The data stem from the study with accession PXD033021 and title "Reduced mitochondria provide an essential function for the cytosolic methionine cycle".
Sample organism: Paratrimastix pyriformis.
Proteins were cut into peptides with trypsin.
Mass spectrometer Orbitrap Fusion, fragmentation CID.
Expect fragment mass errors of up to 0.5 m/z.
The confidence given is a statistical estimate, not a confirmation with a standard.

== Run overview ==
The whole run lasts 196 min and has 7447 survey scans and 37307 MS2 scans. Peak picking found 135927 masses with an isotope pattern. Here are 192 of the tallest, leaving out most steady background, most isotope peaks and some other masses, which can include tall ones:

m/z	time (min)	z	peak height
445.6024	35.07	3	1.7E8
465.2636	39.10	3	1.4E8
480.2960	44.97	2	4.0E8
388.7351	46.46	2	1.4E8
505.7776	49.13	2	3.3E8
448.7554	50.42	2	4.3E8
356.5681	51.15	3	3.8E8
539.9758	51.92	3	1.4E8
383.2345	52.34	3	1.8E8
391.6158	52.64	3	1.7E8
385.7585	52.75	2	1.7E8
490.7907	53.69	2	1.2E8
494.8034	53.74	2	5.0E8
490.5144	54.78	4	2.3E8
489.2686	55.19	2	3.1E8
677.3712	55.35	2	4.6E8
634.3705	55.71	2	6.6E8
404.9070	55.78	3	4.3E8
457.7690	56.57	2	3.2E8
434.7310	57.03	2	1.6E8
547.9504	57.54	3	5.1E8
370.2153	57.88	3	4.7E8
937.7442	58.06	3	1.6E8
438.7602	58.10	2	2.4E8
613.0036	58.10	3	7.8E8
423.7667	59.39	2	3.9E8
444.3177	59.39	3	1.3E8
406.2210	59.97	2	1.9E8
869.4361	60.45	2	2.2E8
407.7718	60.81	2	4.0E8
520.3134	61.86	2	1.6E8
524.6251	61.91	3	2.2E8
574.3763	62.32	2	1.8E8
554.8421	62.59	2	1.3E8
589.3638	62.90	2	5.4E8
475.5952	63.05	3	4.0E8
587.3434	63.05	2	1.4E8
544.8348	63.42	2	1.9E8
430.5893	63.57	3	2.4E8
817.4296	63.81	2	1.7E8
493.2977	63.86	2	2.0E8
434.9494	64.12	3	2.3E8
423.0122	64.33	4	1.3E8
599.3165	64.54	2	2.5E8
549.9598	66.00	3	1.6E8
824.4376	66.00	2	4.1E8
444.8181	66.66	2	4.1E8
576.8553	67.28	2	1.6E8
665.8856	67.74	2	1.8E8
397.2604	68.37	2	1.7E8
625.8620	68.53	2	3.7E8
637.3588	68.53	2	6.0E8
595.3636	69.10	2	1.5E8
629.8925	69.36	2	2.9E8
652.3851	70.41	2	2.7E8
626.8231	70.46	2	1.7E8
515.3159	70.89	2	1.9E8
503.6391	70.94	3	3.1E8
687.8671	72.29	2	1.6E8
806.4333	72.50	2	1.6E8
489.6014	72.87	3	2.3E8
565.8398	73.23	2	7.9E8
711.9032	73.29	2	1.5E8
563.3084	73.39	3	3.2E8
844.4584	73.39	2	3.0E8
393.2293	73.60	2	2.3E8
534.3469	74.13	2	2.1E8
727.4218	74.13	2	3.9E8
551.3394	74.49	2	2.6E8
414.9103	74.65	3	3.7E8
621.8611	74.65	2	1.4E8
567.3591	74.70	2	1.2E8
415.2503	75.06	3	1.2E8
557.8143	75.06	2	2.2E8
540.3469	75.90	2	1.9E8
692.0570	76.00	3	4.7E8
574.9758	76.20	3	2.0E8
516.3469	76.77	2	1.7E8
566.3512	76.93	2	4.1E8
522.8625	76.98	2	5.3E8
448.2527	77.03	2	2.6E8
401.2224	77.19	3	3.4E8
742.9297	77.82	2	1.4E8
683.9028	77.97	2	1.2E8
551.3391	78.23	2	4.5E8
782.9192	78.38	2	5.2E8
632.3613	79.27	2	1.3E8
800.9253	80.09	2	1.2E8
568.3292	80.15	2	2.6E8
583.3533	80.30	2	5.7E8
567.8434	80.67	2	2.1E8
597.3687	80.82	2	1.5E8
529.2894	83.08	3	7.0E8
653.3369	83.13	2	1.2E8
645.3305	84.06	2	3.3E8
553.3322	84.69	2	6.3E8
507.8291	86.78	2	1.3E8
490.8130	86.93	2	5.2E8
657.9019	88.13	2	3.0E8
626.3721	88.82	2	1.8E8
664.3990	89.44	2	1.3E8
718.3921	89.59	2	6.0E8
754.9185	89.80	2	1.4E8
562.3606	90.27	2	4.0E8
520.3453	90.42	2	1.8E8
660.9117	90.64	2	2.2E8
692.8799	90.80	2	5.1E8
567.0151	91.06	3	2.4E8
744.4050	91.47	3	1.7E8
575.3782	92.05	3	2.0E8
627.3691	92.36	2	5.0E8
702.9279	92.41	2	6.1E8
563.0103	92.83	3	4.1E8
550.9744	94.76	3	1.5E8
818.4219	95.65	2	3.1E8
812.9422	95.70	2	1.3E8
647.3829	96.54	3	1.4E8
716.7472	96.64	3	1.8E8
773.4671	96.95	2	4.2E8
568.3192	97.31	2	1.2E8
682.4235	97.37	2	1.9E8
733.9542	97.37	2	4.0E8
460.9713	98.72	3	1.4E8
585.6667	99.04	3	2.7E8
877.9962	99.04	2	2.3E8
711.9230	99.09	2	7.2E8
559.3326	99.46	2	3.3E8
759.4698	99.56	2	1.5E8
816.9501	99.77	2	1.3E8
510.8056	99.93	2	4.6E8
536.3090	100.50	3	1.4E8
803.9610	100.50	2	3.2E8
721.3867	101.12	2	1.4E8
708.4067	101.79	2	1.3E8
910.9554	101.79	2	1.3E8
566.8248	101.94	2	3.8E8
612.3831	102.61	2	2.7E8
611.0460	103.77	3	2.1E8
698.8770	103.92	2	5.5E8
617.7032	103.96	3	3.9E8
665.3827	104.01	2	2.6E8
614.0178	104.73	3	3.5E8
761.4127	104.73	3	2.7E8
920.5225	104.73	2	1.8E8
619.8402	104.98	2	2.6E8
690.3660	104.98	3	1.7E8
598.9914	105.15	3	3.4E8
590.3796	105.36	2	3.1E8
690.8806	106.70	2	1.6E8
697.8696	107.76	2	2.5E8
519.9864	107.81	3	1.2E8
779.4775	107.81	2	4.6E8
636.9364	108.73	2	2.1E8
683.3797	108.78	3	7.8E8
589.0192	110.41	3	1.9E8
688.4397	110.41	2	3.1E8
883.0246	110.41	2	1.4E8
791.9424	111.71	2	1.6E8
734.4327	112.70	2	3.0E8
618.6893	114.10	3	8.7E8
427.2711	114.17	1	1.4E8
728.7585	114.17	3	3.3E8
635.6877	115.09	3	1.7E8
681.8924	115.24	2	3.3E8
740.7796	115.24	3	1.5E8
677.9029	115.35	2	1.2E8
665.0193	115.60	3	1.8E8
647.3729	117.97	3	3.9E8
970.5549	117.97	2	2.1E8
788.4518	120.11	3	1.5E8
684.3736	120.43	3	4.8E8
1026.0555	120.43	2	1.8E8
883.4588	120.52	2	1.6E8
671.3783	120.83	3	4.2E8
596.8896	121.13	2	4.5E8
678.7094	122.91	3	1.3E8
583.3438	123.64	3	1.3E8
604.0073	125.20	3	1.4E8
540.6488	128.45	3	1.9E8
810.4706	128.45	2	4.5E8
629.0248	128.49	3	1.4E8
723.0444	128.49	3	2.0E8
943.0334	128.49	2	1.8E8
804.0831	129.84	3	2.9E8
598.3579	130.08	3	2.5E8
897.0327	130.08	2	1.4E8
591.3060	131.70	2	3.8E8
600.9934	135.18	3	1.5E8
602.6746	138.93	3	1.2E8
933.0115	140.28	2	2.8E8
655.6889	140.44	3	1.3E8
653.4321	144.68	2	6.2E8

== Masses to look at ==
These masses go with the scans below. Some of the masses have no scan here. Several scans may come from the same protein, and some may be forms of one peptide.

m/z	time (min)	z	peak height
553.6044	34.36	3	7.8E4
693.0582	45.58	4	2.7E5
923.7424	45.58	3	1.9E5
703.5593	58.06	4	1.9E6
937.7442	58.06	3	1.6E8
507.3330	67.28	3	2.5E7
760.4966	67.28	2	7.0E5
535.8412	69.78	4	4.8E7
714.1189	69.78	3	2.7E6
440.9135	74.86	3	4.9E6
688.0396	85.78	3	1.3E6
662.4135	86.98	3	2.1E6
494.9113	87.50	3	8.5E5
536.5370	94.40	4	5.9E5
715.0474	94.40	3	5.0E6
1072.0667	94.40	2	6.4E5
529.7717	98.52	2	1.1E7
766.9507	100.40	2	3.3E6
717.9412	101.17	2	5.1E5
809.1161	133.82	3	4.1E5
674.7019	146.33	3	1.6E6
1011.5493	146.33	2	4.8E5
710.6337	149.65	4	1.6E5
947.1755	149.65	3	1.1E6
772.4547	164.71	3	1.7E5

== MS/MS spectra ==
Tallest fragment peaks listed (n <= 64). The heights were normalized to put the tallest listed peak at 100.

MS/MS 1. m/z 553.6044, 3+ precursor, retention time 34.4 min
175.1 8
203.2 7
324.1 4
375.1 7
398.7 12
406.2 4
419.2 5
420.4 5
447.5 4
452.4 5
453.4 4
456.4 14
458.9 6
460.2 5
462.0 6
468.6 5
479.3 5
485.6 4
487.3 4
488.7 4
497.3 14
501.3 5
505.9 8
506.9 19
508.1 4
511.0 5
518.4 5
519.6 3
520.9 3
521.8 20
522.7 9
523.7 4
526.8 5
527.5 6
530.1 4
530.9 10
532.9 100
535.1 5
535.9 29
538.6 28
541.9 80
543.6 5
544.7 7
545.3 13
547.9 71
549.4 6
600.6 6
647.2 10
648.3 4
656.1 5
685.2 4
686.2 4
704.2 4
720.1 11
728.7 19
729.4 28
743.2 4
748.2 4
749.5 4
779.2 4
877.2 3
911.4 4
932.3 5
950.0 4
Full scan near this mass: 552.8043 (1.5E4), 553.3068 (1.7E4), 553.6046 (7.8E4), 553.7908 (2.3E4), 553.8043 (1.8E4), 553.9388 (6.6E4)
Marked peaks:
203.2	b2
419.2	y3
456.4	b9^2+
458.9	y8^2+
460.2	b4
487.3	y9^2+
506.9	b10^2+
647.2	y5
648.3	y5 isotope
685.2	b13^2+
720.1	y13-18^2+
728.7	y13^2+
743.2	b7
748.2	y6
911.4	b9
Putative peptide: TTTRPEGPATVEEDR - 99%

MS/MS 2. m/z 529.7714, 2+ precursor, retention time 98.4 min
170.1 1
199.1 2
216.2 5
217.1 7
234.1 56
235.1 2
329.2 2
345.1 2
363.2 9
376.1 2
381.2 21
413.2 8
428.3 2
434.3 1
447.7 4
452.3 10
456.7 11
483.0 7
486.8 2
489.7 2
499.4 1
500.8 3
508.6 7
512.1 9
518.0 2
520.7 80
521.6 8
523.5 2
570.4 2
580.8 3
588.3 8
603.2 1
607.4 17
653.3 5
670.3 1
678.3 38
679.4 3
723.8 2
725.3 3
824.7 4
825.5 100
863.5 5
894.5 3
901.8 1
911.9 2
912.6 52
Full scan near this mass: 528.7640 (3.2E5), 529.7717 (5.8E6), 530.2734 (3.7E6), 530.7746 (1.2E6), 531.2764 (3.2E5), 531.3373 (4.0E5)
Marked peaks: no assignments
Putative peptide: unassigned

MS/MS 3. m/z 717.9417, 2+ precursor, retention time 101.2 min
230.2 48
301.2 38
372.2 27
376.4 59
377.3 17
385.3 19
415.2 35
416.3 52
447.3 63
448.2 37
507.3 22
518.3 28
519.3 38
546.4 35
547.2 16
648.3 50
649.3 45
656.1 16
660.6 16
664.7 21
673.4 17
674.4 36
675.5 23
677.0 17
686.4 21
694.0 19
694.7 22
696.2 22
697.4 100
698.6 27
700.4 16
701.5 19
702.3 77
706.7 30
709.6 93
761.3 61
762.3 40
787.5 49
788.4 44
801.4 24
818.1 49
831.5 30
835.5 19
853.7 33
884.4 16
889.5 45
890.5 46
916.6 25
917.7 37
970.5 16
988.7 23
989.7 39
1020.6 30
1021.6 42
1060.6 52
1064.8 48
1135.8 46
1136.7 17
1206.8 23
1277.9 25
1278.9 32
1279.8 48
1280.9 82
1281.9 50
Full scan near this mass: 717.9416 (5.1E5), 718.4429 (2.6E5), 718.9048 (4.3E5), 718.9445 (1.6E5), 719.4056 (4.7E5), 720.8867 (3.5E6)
Marked peaks:
301.2	b1
372.2	b2
447.3	y2
519.3	b3
546.4	y3
547.2	y3 isotope
648.3	b4
674.4	y4
761.3	b5
787.5	y5
889.5	b6
916.6	y6
970.5	b7-18
988.7	b7
Putative peptide: [TMT6plex]-AAFELQVAK[TMT6plex] - 99%

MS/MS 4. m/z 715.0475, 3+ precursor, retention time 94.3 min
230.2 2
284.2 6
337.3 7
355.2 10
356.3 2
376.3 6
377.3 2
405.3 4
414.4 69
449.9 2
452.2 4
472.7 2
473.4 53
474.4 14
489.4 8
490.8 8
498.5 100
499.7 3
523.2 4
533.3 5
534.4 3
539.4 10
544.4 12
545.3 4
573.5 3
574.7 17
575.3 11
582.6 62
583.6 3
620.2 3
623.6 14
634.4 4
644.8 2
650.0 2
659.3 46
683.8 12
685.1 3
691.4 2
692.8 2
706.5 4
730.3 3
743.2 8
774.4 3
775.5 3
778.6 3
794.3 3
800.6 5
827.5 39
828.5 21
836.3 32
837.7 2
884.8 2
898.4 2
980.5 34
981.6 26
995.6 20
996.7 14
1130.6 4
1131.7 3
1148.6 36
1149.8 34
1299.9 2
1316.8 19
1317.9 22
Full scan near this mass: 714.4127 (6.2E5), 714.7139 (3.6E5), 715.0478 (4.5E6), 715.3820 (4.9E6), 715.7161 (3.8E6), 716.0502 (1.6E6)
Marked peaks:
376.3	y1
377.3	b1
414.4	y6^2+
449.9	y7^2+
473.4	y2
474.4	y2 isotope
489.4	y8-18^2+
490.8	b7^2+
498.5	y8^2+
533.3	b3
539.4	b8^2+
544.4	y3
545.3	y3 isotope
573.5	y10-18^2+
574.7	b9^2+
582.6	y10^2+
623.6	b10^2+
634.4	b4
650.0	b11-18^2+
659.3	y4
730.3	y5
743.2	b13^2+
794.3	b5
800.6	b14^2+
827.5	y6
828.5	y6 isotope
836.3	b15^2+
980.5	b7
981.6	b7 isotope
995.6	y8
996.7	y8 isotope
1130.6	b9-18
1131.7	b9-18 isotope
1148.6	b9
1316.8	b11
Putative peptide: [TMT6plex]-FGVTC[Carbamidomethyl]GEPAPAPADAPK[TMT6plex] - 99%

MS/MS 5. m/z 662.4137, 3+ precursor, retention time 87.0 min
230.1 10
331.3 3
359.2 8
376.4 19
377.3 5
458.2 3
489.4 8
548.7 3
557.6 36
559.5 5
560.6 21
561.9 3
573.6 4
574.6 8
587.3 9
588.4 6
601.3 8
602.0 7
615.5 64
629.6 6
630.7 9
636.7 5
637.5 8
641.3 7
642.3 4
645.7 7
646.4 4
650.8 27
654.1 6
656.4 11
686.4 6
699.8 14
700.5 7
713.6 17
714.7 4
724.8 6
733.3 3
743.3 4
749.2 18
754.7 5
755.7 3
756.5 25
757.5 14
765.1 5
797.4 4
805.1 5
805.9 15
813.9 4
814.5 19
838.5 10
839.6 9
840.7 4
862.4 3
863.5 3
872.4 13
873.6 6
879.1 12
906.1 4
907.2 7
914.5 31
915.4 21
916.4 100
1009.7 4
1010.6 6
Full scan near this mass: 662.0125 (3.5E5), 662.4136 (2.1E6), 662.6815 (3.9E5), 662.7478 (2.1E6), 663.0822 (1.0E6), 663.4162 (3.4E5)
Marked peaks:
359.2	b1
376.4	y1
377.3	y1 isotope
458.2	b2
489.4	y2
557.6	y6^2+
587.3	b3
615.5	b7^2+
650.8	y8^2+
656.4	precursor-18^3+
686.4	b4
699.8	y9^2+
713.6	b9^2+
749.2	b10^2+
756.5	y5
757.5	y5 isotope
814.5	y11^2+
872.4	b6
873.6	b6 isotope
Putative peptide: [TMT6plex]-EVQ[Deamidated]VGEK[TMT6plex]PVAIK[TMT6plex] - 98%

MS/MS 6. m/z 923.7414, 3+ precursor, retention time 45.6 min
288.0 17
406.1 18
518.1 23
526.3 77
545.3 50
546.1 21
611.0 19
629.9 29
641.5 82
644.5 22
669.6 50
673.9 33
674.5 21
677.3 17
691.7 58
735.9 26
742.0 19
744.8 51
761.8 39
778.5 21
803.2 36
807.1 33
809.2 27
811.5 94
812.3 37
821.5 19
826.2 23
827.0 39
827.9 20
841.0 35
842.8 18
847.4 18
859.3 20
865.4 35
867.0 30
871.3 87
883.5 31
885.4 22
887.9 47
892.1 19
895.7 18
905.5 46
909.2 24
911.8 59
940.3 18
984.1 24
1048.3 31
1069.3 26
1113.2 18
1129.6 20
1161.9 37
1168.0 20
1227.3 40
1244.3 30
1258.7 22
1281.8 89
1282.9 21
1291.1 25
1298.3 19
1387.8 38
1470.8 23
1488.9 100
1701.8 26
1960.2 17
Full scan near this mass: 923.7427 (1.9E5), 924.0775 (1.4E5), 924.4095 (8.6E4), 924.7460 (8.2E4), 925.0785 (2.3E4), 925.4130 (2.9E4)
Marked peaks:
288.0	b3
545.3	y5
546.1	y5 isotope
629.9	b11^2+
641.5	y11^2+
674.5	y6
691.7	y12^2+
735.9	b13-18^2+
744.8	b13^2+
803.2	b7
811.5	y7
812.3	y7 isotope
871.3	y22^3+
883.5	b8-17
940.3	y8
984.1	y17^2+
1048.3	b18^2+
1069.3	y9
1113.2	b19^2+
1129.6	b10
1227.3	b21^2+
1258.7	b11
1281.8	y11
1282.9	y11 isotope
1298.3	b23^2+
1387.8	b12
1470.8	b13-18
1488.9	b13
Putative peptide: SAEEETRPTQEETPDEEHEDLAAR - 99%

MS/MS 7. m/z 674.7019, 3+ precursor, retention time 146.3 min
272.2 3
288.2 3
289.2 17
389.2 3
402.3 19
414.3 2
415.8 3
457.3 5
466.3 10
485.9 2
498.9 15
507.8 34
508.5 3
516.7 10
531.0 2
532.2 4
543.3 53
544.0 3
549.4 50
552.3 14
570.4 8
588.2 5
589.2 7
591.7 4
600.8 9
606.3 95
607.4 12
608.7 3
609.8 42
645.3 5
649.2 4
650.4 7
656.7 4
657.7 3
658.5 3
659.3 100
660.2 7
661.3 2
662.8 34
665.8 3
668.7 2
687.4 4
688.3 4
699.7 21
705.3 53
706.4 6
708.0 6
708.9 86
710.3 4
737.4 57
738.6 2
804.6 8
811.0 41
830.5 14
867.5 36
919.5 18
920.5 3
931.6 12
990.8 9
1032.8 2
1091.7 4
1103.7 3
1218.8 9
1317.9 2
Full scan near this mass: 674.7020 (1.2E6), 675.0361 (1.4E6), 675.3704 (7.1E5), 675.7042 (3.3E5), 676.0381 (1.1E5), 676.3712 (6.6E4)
Marked peaks:
272.2	y2-17
289.2	y2
402.3	y3
414.3	b2
466.3	b7^2+
507.8	b8-18^2+
516.7	b8^2+
543.3	b9-18^2+
549.4	y4
552.3	b9^2+
570.4	b4
600.8	b10-18^2+
606.3	y5
607.4	y5 isotope
609.8	b10^2+
650.4	b11-18^2+
659.3	b11^2+
662.8	y12^2+
687.4	y6-18
705.3	y6
706.4	y6 isotope
708.9	b12^2+
737.4	b13^2+
804.6	y7
811.0	b14^2+
830.5	b6
867.5	b15^2+
919.5	y8
920.5	y8 isotope
931.6	b7
1091.7	y10
1103.7	b9
1218.8	b10
Putative peptide: [TMT6plex]-AIGVEMTTADVVGFLNR - 99%

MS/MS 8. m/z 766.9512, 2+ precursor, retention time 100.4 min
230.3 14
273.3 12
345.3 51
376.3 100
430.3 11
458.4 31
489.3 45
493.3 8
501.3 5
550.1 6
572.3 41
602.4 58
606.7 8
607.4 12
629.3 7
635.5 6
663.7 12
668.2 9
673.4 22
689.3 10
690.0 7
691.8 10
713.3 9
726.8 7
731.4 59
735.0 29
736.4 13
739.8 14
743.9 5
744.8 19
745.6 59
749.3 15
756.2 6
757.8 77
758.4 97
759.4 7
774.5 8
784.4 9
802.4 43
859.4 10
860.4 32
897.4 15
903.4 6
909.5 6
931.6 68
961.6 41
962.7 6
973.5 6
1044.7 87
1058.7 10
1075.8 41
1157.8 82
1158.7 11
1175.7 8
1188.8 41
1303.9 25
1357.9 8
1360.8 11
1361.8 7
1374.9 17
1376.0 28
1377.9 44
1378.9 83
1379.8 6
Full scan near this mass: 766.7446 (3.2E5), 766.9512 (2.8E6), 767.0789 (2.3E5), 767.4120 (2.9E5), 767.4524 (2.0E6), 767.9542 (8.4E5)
Marked peaks:
345.3	b1
376.3	y1
430.3	a2
458.4	b2
489.3	y2
572.3	b3
602.4	y3
673.4	b4
731.4	y4
758.4	precursor-18^2+
774.5	a5
784.4	b5-18
802.4	b5
860.4	y5
903.4	a6
931.6	b6
961.6	y6
962.7	y6 isotope
1044.7	b7
1058.7	y7-17
1075.8	y7
1157.8	b8
1158.7	b8 isotope
1188.8	y8
Putative peptide: [TMT6plex]-DLNTEELIK[TMT6plex] - 99%

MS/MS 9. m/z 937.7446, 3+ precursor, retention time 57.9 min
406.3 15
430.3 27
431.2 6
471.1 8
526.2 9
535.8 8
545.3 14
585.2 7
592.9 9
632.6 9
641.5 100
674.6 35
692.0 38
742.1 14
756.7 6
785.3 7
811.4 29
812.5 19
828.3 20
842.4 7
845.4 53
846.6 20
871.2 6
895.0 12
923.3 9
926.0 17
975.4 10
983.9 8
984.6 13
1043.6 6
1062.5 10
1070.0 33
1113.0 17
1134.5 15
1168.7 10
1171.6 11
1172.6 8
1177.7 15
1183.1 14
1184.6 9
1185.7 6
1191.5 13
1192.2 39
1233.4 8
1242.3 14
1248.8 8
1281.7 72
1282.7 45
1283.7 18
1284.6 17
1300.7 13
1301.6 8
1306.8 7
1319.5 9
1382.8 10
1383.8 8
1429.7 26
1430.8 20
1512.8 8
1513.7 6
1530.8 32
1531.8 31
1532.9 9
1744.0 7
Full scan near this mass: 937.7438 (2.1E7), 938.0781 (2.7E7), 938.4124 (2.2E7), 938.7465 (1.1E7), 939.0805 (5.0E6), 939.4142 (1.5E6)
Against scan 6, this peptide measures about 42.01 Da heavier. The peaks in common include scan 6's y5, y6, y7, y11, y11^2+, y12^2+, y17^2+ and y22^3+. Moved by the same mass: scan 6's b7 to 845.4, b10 to 1171.6, b11 to 1300.7, b12 to 1429.7, b13 to 1530.8.
Marked peaks:
406.3	y7^2+
430.3	y4
431.2	y4 isotope
471.1	y8^2+
545.3	y5
592.9	y10^2+
641.5	y11^2+
674.6	y6
692.0	y12^2+
785.3	y20^3+
811.4	y7
812.5	y7 isotope
828.3	y21^3+ or b7-17
845.4	b7
846.6	b7 isotope
871.2	y22^3+
895.0	y23^3+
983.9	y17^2+
1043.6	b9
1113.0	y19^2+
1171.6	b10
1172.6	b10 isotope
1184.6	y10
1185.7	y10 isotope
1191.5	b20^2+
1281.7	y11
1282.7	y11 isotope
1300.7	b11
1301.6	b11 isotope
1319.5	b23^2+
1382.8	y12
1383.8	y12 isotope
1429.7	b12
1430.8	b12 isotope
1512.8	b13-18
1530.8	b13
1531.8	b13 isotope
Putative peptide: [Acetyl]-SAEEETRPTQEETPDEEHEDLAAR - 99%

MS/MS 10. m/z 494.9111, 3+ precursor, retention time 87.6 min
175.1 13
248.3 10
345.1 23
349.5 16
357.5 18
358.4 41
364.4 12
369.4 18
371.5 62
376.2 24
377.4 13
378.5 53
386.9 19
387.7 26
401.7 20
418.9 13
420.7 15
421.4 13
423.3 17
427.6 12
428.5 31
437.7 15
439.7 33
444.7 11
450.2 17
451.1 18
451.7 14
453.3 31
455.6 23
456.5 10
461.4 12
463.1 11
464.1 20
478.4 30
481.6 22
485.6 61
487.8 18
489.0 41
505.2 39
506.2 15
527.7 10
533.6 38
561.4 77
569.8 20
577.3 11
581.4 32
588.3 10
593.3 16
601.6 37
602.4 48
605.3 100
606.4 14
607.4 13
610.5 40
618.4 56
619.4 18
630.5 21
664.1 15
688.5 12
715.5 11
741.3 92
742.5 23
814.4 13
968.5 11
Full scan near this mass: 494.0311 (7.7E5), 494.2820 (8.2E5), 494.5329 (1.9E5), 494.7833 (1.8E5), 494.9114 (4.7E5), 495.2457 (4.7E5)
Marked peaks:
175.1	y1
345.1	b1
371.5	y5^2+ or b4^2+
439.7	y6^2+
451.7	b5^2+
489.0	precursor-18^3+
569.8	y8^2+
577.3	a3
581.4	y4
605.3	b3 or b7^2+
741.3	y5
Putative peptide: [TMT6plex]-DFLHC[Carbamidomethyl]C[Carbamidomethyl]FVR - 80%

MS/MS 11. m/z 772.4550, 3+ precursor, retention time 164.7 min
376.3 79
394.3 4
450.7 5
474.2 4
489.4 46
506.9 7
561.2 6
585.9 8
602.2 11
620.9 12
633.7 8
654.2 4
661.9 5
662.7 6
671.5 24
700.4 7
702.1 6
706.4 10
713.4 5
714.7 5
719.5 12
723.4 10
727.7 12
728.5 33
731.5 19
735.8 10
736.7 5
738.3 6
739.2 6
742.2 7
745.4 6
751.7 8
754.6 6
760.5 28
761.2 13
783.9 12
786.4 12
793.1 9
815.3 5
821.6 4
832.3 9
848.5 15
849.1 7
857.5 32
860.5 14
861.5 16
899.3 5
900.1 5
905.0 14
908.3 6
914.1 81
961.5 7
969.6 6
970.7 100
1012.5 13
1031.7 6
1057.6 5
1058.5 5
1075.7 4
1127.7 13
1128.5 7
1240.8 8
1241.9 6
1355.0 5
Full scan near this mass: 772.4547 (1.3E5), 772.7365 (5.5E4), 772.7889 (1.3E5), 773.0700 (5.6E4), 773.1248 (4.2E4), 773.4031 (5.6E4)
Compared with scan 8, the neutral mass is about 782.46 Da heavier. Shared peaks include scan 8's y1, y2, y4, y5, y6 and y7. Moved by the same mass: that scan's b1 to 1127.7 (b9 here), b2 to 1240.8 (b10 here).
Marked peaks:
376.3	y1
489.4	y2
506.9	b8^2+
620.9	b10^2+
713.4	y4-18
719.5	b12-18^2+
728.5	b12^2+
731.5	y4
783.9	b13-18^2+
786.4	b6
793.1	b13^2+
848.5	b14-18^2+
857.5	b14^2+
860.5	y5
905.0	b15-18^2+
914.1	b15^2+
961.5	y6
970.7	b16^2+
1012.5	b8
1057.6	y7-18
1075.7	y7
1127.7	b9
1128.5	b9 isotope
1240.8	b10
1241.9	b10 isotope
Putative peptide: [TMT6plex]-GVELSALLDLNTEELIK[TMT6plex] - 99%

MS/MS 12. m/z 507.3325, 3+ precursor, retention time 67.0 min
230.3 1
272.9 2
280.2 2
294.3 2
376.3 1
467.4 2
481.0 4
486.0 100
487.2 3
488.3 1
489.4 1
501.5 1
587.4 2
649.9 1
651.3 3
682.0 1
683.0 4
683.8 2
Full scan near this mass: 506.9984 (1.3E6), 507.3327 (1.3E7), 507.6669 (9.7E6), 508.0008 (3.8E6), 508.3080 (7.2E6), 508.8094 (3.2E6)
Marked peaks:
467.4	y6^2+
Putative peptide: [TMT6plex]-K[TMT6plex]PM[Oxidation]SLIK[TMT6plex] - 90%

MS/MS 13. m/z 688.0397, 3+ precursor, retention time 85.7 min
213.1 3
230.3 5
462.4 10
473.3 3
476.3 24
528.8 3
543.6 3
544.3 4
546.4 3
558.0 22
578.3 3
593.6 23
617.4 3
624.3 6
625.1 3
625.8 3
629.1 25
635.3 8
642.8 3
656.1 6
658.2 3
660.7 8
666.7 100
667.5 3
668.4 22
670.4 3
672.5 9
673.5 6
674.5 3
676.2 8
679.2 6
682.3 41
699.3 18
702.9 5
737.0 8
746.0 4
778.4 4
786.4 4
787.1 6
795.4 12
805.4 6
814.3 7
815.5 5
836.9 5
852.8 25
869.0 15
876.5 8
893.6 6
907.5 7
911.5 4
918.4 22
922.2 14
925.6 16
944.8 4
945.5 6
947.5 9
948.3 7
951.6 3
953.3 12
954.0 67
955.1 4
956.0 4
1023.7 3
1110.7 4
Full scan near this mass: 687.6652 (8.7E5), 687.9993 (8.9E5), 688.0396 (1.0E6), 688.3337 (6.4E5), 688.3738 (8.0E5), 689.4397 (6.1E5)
Marked peaks:
213.1	y2
473.3	y4
528.8	y7^2+
642.8	y9^2+
679.2	b4
699.3	y6
778.4	b5
795.4	b10^2+
869.0	b11^2+
907.5	b6
925.6	b12^2+
954.0	b13^2+
Putative peptide: [TMT6plex]-TFNSVEVK[TMT6plex]PEM[Oxidation]IGH - 99%

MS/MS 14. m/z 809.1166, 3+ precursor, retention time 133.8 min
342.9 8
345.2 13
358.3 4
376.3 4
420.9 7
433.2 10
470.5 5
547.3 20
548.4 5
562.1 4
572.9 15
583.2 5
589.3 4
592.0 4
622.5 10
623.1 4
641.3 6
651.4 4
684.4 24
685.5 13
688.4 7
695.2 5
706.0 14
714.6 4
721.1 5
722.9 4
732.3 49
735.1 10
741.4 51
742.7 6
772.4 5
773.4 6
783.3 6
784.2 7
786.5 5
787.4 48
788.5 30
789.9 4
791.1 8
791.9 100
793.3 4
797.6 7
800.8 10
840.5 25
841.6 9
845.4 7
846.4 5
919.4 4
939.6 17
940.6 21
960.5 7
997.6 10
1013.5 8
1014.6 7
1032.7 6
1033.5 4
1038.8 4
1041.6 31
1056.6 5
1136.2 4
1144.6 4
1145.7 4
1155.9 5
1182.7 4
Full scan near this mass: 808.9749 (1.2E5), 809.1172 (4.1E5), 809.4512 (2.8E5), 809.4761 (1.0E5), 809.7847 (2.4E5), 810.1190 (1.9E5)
Marked peaks:
342.9	y4^2+
345.2	b1
358.3	y1-18
376.3	y1
433.2	y2
547.3	y3
548.4	y3 isotope
572.9	b8^2+
589.3	b3
592.0	y10^2+
622.5	b9^2+
684.4	y4
685.5	y4 isotope
688.4	b4
735.1	b12-18^2+
787.4	b5
788.5	b5 isotope
840.5	y6
841.6	y6 isotope
939.6	y7
1013.5	b7
1014.6	b7 isotope
1144.6	b8
1182.7	y10
Putative peptide: [TMT6plex]-N[Deamidated]MIVVPEMVGSVVGVHNGK[TMT6plex] - 95%

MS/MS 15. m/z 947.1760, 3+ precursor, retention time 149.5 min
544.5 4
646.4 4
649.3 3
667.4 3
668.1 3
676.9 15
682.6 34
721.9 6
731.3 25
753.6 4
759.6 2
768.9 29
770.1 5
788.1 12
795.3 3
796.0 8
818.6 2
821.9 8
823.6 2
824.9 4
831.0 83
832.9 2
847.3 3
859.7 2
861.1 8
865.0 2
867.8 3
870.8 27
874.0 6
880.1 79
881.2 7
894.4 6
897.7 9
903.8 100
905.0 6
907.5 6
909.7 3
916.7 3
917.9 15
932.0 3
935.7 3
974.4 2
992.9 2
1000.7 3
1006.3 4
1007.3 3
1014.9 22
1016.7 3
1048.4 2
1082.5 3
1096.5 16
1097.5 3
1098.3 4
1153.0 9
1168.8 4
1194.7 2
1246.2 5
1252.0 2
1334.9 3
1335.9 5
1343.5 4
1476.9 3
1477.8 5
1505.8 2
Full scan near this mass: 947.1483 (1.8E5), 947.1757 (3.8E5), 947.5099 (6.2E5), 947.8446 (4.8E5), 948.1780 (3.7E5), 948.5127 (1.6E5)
Marked peaks:
649.3	y6
676.9	b14^3+
682.6	b8^2+
731.3	b9^2+ or b15^3+
768.9	b16^3+
788.1	b17^3+ or y19^3+
831.0	b18^3+
861.1	b11^2+
880.1	b19^3+
903.8	b20^3+
907.5	b6
917.9	b12^2+ or y14^2+
1014.9	b14^2+
1096.5	b15^2+
1153.0	b16^2+
1476.9	y13
Putative peptide: [TMT6plex]-TFNSVEVK[TMT6plex]PEMIGHYLGEFAI - 99%

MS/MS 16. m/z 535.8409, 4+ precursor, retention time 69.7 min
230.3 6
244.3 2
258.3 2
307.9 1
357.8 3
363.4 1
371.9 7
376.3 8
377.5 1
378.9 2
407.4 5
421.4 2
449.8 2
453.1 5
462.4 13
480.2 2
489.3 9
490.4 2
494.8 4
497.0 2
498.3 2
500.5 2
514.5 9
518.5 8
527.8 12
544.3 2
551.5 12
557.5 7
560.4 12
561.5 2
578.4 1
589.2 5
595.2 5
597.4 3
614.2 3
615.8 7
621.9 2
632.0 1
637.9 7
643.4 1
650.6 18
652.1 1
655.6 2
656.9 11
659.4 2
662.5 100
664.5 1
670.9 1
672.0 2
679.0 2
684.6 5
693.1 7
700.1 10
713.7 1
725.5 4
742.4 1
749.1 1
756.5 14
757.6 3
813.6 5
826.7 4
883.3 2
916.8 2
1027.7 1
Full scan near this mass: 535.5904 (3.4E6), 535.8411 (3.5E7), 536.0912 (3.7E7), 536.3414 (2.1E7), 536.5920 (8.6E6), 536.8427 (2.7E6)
Compared with scan 5, this peptide measures about 155.12 Da heavier. Recurring here: scan 5's y1, y2, y5, y6^2+, y8^2+ and y9^2+. Moved by the same mass, divided by the ion's charge: that scan's b7^2+ to 693.1 (b8^2+ here), b10^2+ to 826.7 (b11^2+ here).
Marked peaks:
258.3	b2^2+
376.3	y1
377.5	y1 isotope
421.4	b5^2+
462.4	b8^3+
489.3	y2
490.4	y2 isotope
498.3	b2-17
514.5	b7^2+
527.8	b10^3+
551.5	b11^3+
557.5	y6^2+
560.4	y3
561.5	y3 isotope
597.4	b3-17
621.9	y7^2+
650.6	y8^2+
659.4	y4
693.1	b8^2+
700.1	y9^2+
725.5	b4-17
756.5	y5
757.6	y5 isotope
826.7	b11^2+
883.3	b12^2+
Putative peptide: [TMT6plex]-REVQVGEK[TMT6plex]PVAIK[TMT6plex] - 99%

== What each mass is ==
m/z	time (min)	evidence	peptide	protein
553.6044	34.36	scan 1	TTTRPEGPATVEEDR	phenylalanine--tRNA ligase (A0ABQ8UT16)
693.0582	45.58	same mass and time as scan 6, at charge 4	SAEEETRPTQEETPDEEHEDLAAR	40S ribosomal protein S15-3 (A0ABQ8UHZ8)
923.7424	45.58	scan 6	SAEEETRPTQEETPDEEHEDLAAR	40S ribosomal protein S15-3 (A0ABQ8UHZ8)
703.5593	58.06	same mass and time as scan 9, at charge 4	[Acetyl]-SAEEETRPTQEETPDEEHEDLAAR	40S ribosomal protein S15-3 (A0ABQ8UHZ8)
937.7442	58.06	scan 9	[Acetyl]-SAEEETRPTQEETPDEEHEDLAAR	40S ribosomal protein S15-3 (A0ABQ8UHZ8)
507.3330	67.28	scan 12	[TMT6plex]-K[TMT6plex]PM[Oxidation]SLIK[TMT6plex]	40S ribosomal protein S15-3 (A0ABQ8UHZ8)
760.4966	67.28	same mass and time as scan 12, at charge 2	[TMT6plex]-K[TMT6plex]PM[Oxidation]SLIK[TMT6plex]	40S ribosomal protein S15-3 (A0ABQ8UHZ8)
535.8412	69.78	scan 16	[TMT6plex]-REVQVGEK[TMT6plex]PVAIK[TMT6plex]	40S ribosomal protein S15-3 (A0ABQ8UHZ8)
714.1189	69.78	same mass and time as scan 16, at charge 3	[TMT6plex]-REVQVGEK[TMT6plex]PVAIK[TMT6plex]	40S ribosomal protein S15-3 (A0ABQ8UHZ8)
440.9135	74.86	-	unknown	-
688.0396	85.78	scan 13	[TMT6plex]-TFNSVEVK[TMT6plex]PEM[Oxidation]IGH	40S ribosomal protein S15-3 (A0ABQ8UHZ8)
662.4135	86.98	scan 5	[TMT6plex]-EVQ[Deamidated]VGEK[TMT6plex]PVAIK[TMT6plex]	40S ribosomal protein S15-3 (A0ABQ8UHZ8)
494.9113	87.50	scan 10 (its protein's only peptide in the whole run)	[TMT6plex]-DFLHC[Carbamidomethyl]C[Carbamidomethyl]FVR (uncertain)	Mitogen-activated protein kinase kinase kinase 2 (A0ABQ8UJZ0), if the peptide is right (rests on one peptide)
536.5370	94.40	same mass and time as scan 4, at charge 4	[TMT6plex]-FGVTC[Carbamidomethyl]GEPAPAPADAPK[TMT6plex]	phenylalanine--tRNA ligase (A0ABQ8UT16)
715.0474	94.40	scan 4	[TMT6plex]-FGVTC[Carbamidomethyl]GEPAPAPADAPK[TMT6plex]	phenylalanine--tRNA ligase (A0ABQ8UT16)
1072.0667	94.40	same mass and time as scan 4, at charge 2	[TMT6plex]-FGVTC[Carbamidomethyl]GEPAPAPADAPK[TMT6plex]	phenylalanine--tRNA ligase (A0ABQ8UT16)
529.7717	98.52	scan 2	unknown	-
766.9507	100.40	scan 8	[TMT6plex]-DLNTEELIK[TMT6plex]	40S ribosomal protein S15-3 (A0ABQ8UHZ8)
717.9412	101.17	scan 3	[TMT6plex]-AAFELQVAK[TMT6plex]	phenylalanine--tRNA ligase (A0ABQ8UT16)
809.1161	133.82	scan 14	[TMT6plex]-N[Deamidated]MIVVPEMVGSVVGVHNGK[TMT6plex]	40S ribosomal protein S15-3 (A0ABQ8UHZ8)
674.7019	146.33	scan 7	[TMT6plex]-AIGVEMTTADVVGFLNR	phenylalanine--tRNA ligase (A0ABQ8UT16)
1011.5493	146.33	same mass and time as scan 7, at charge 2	[TMT6plex]-AIGVEMTTADVVGFLNR	phenylalanine--tRNA ligase (A0ABQ8UT16)
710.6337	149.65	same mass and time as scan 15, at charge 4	[TMT6plex]-TFNSVEVK[TMT6plex]PEMIGHYLGEFAI	40S ribosomal protein S15-3 (A0ABQ8UHZ8)
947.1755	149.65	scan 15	[TMT6plex]-TFNSVEVK[TMT6plex]PEMIGHYLGEFAI	40S ribosomal protein S15-3 (A0ABQ8UHZ8)
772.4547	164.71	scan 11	[TMT6plex]-GVELSALLDLNTEELIK[TMT6plex]	40S ribosomal protein S15-3 (A0ABQ8UHZ8)

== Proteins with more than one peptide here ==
- Scans 1, 3, 4 and 7: 4 peptides of phenylalanine--tRNA ligase (PAPYR_881, A0ABQ8UT16). These scans cover residues 318-334, 510-526, 557-571 and 593-601 of its 610 residues.
- Scans 5, 6, 8, 9, 11, 12, 13, 14, 15 and 16: 9 peptides of 40S ribosomal protein S15-3 (PAPYR_5395, A0ABQ8UHZ8). These scans cover residues 2-25, 37-53, 70-76, 83-95 and 100-139 of its 163 residues.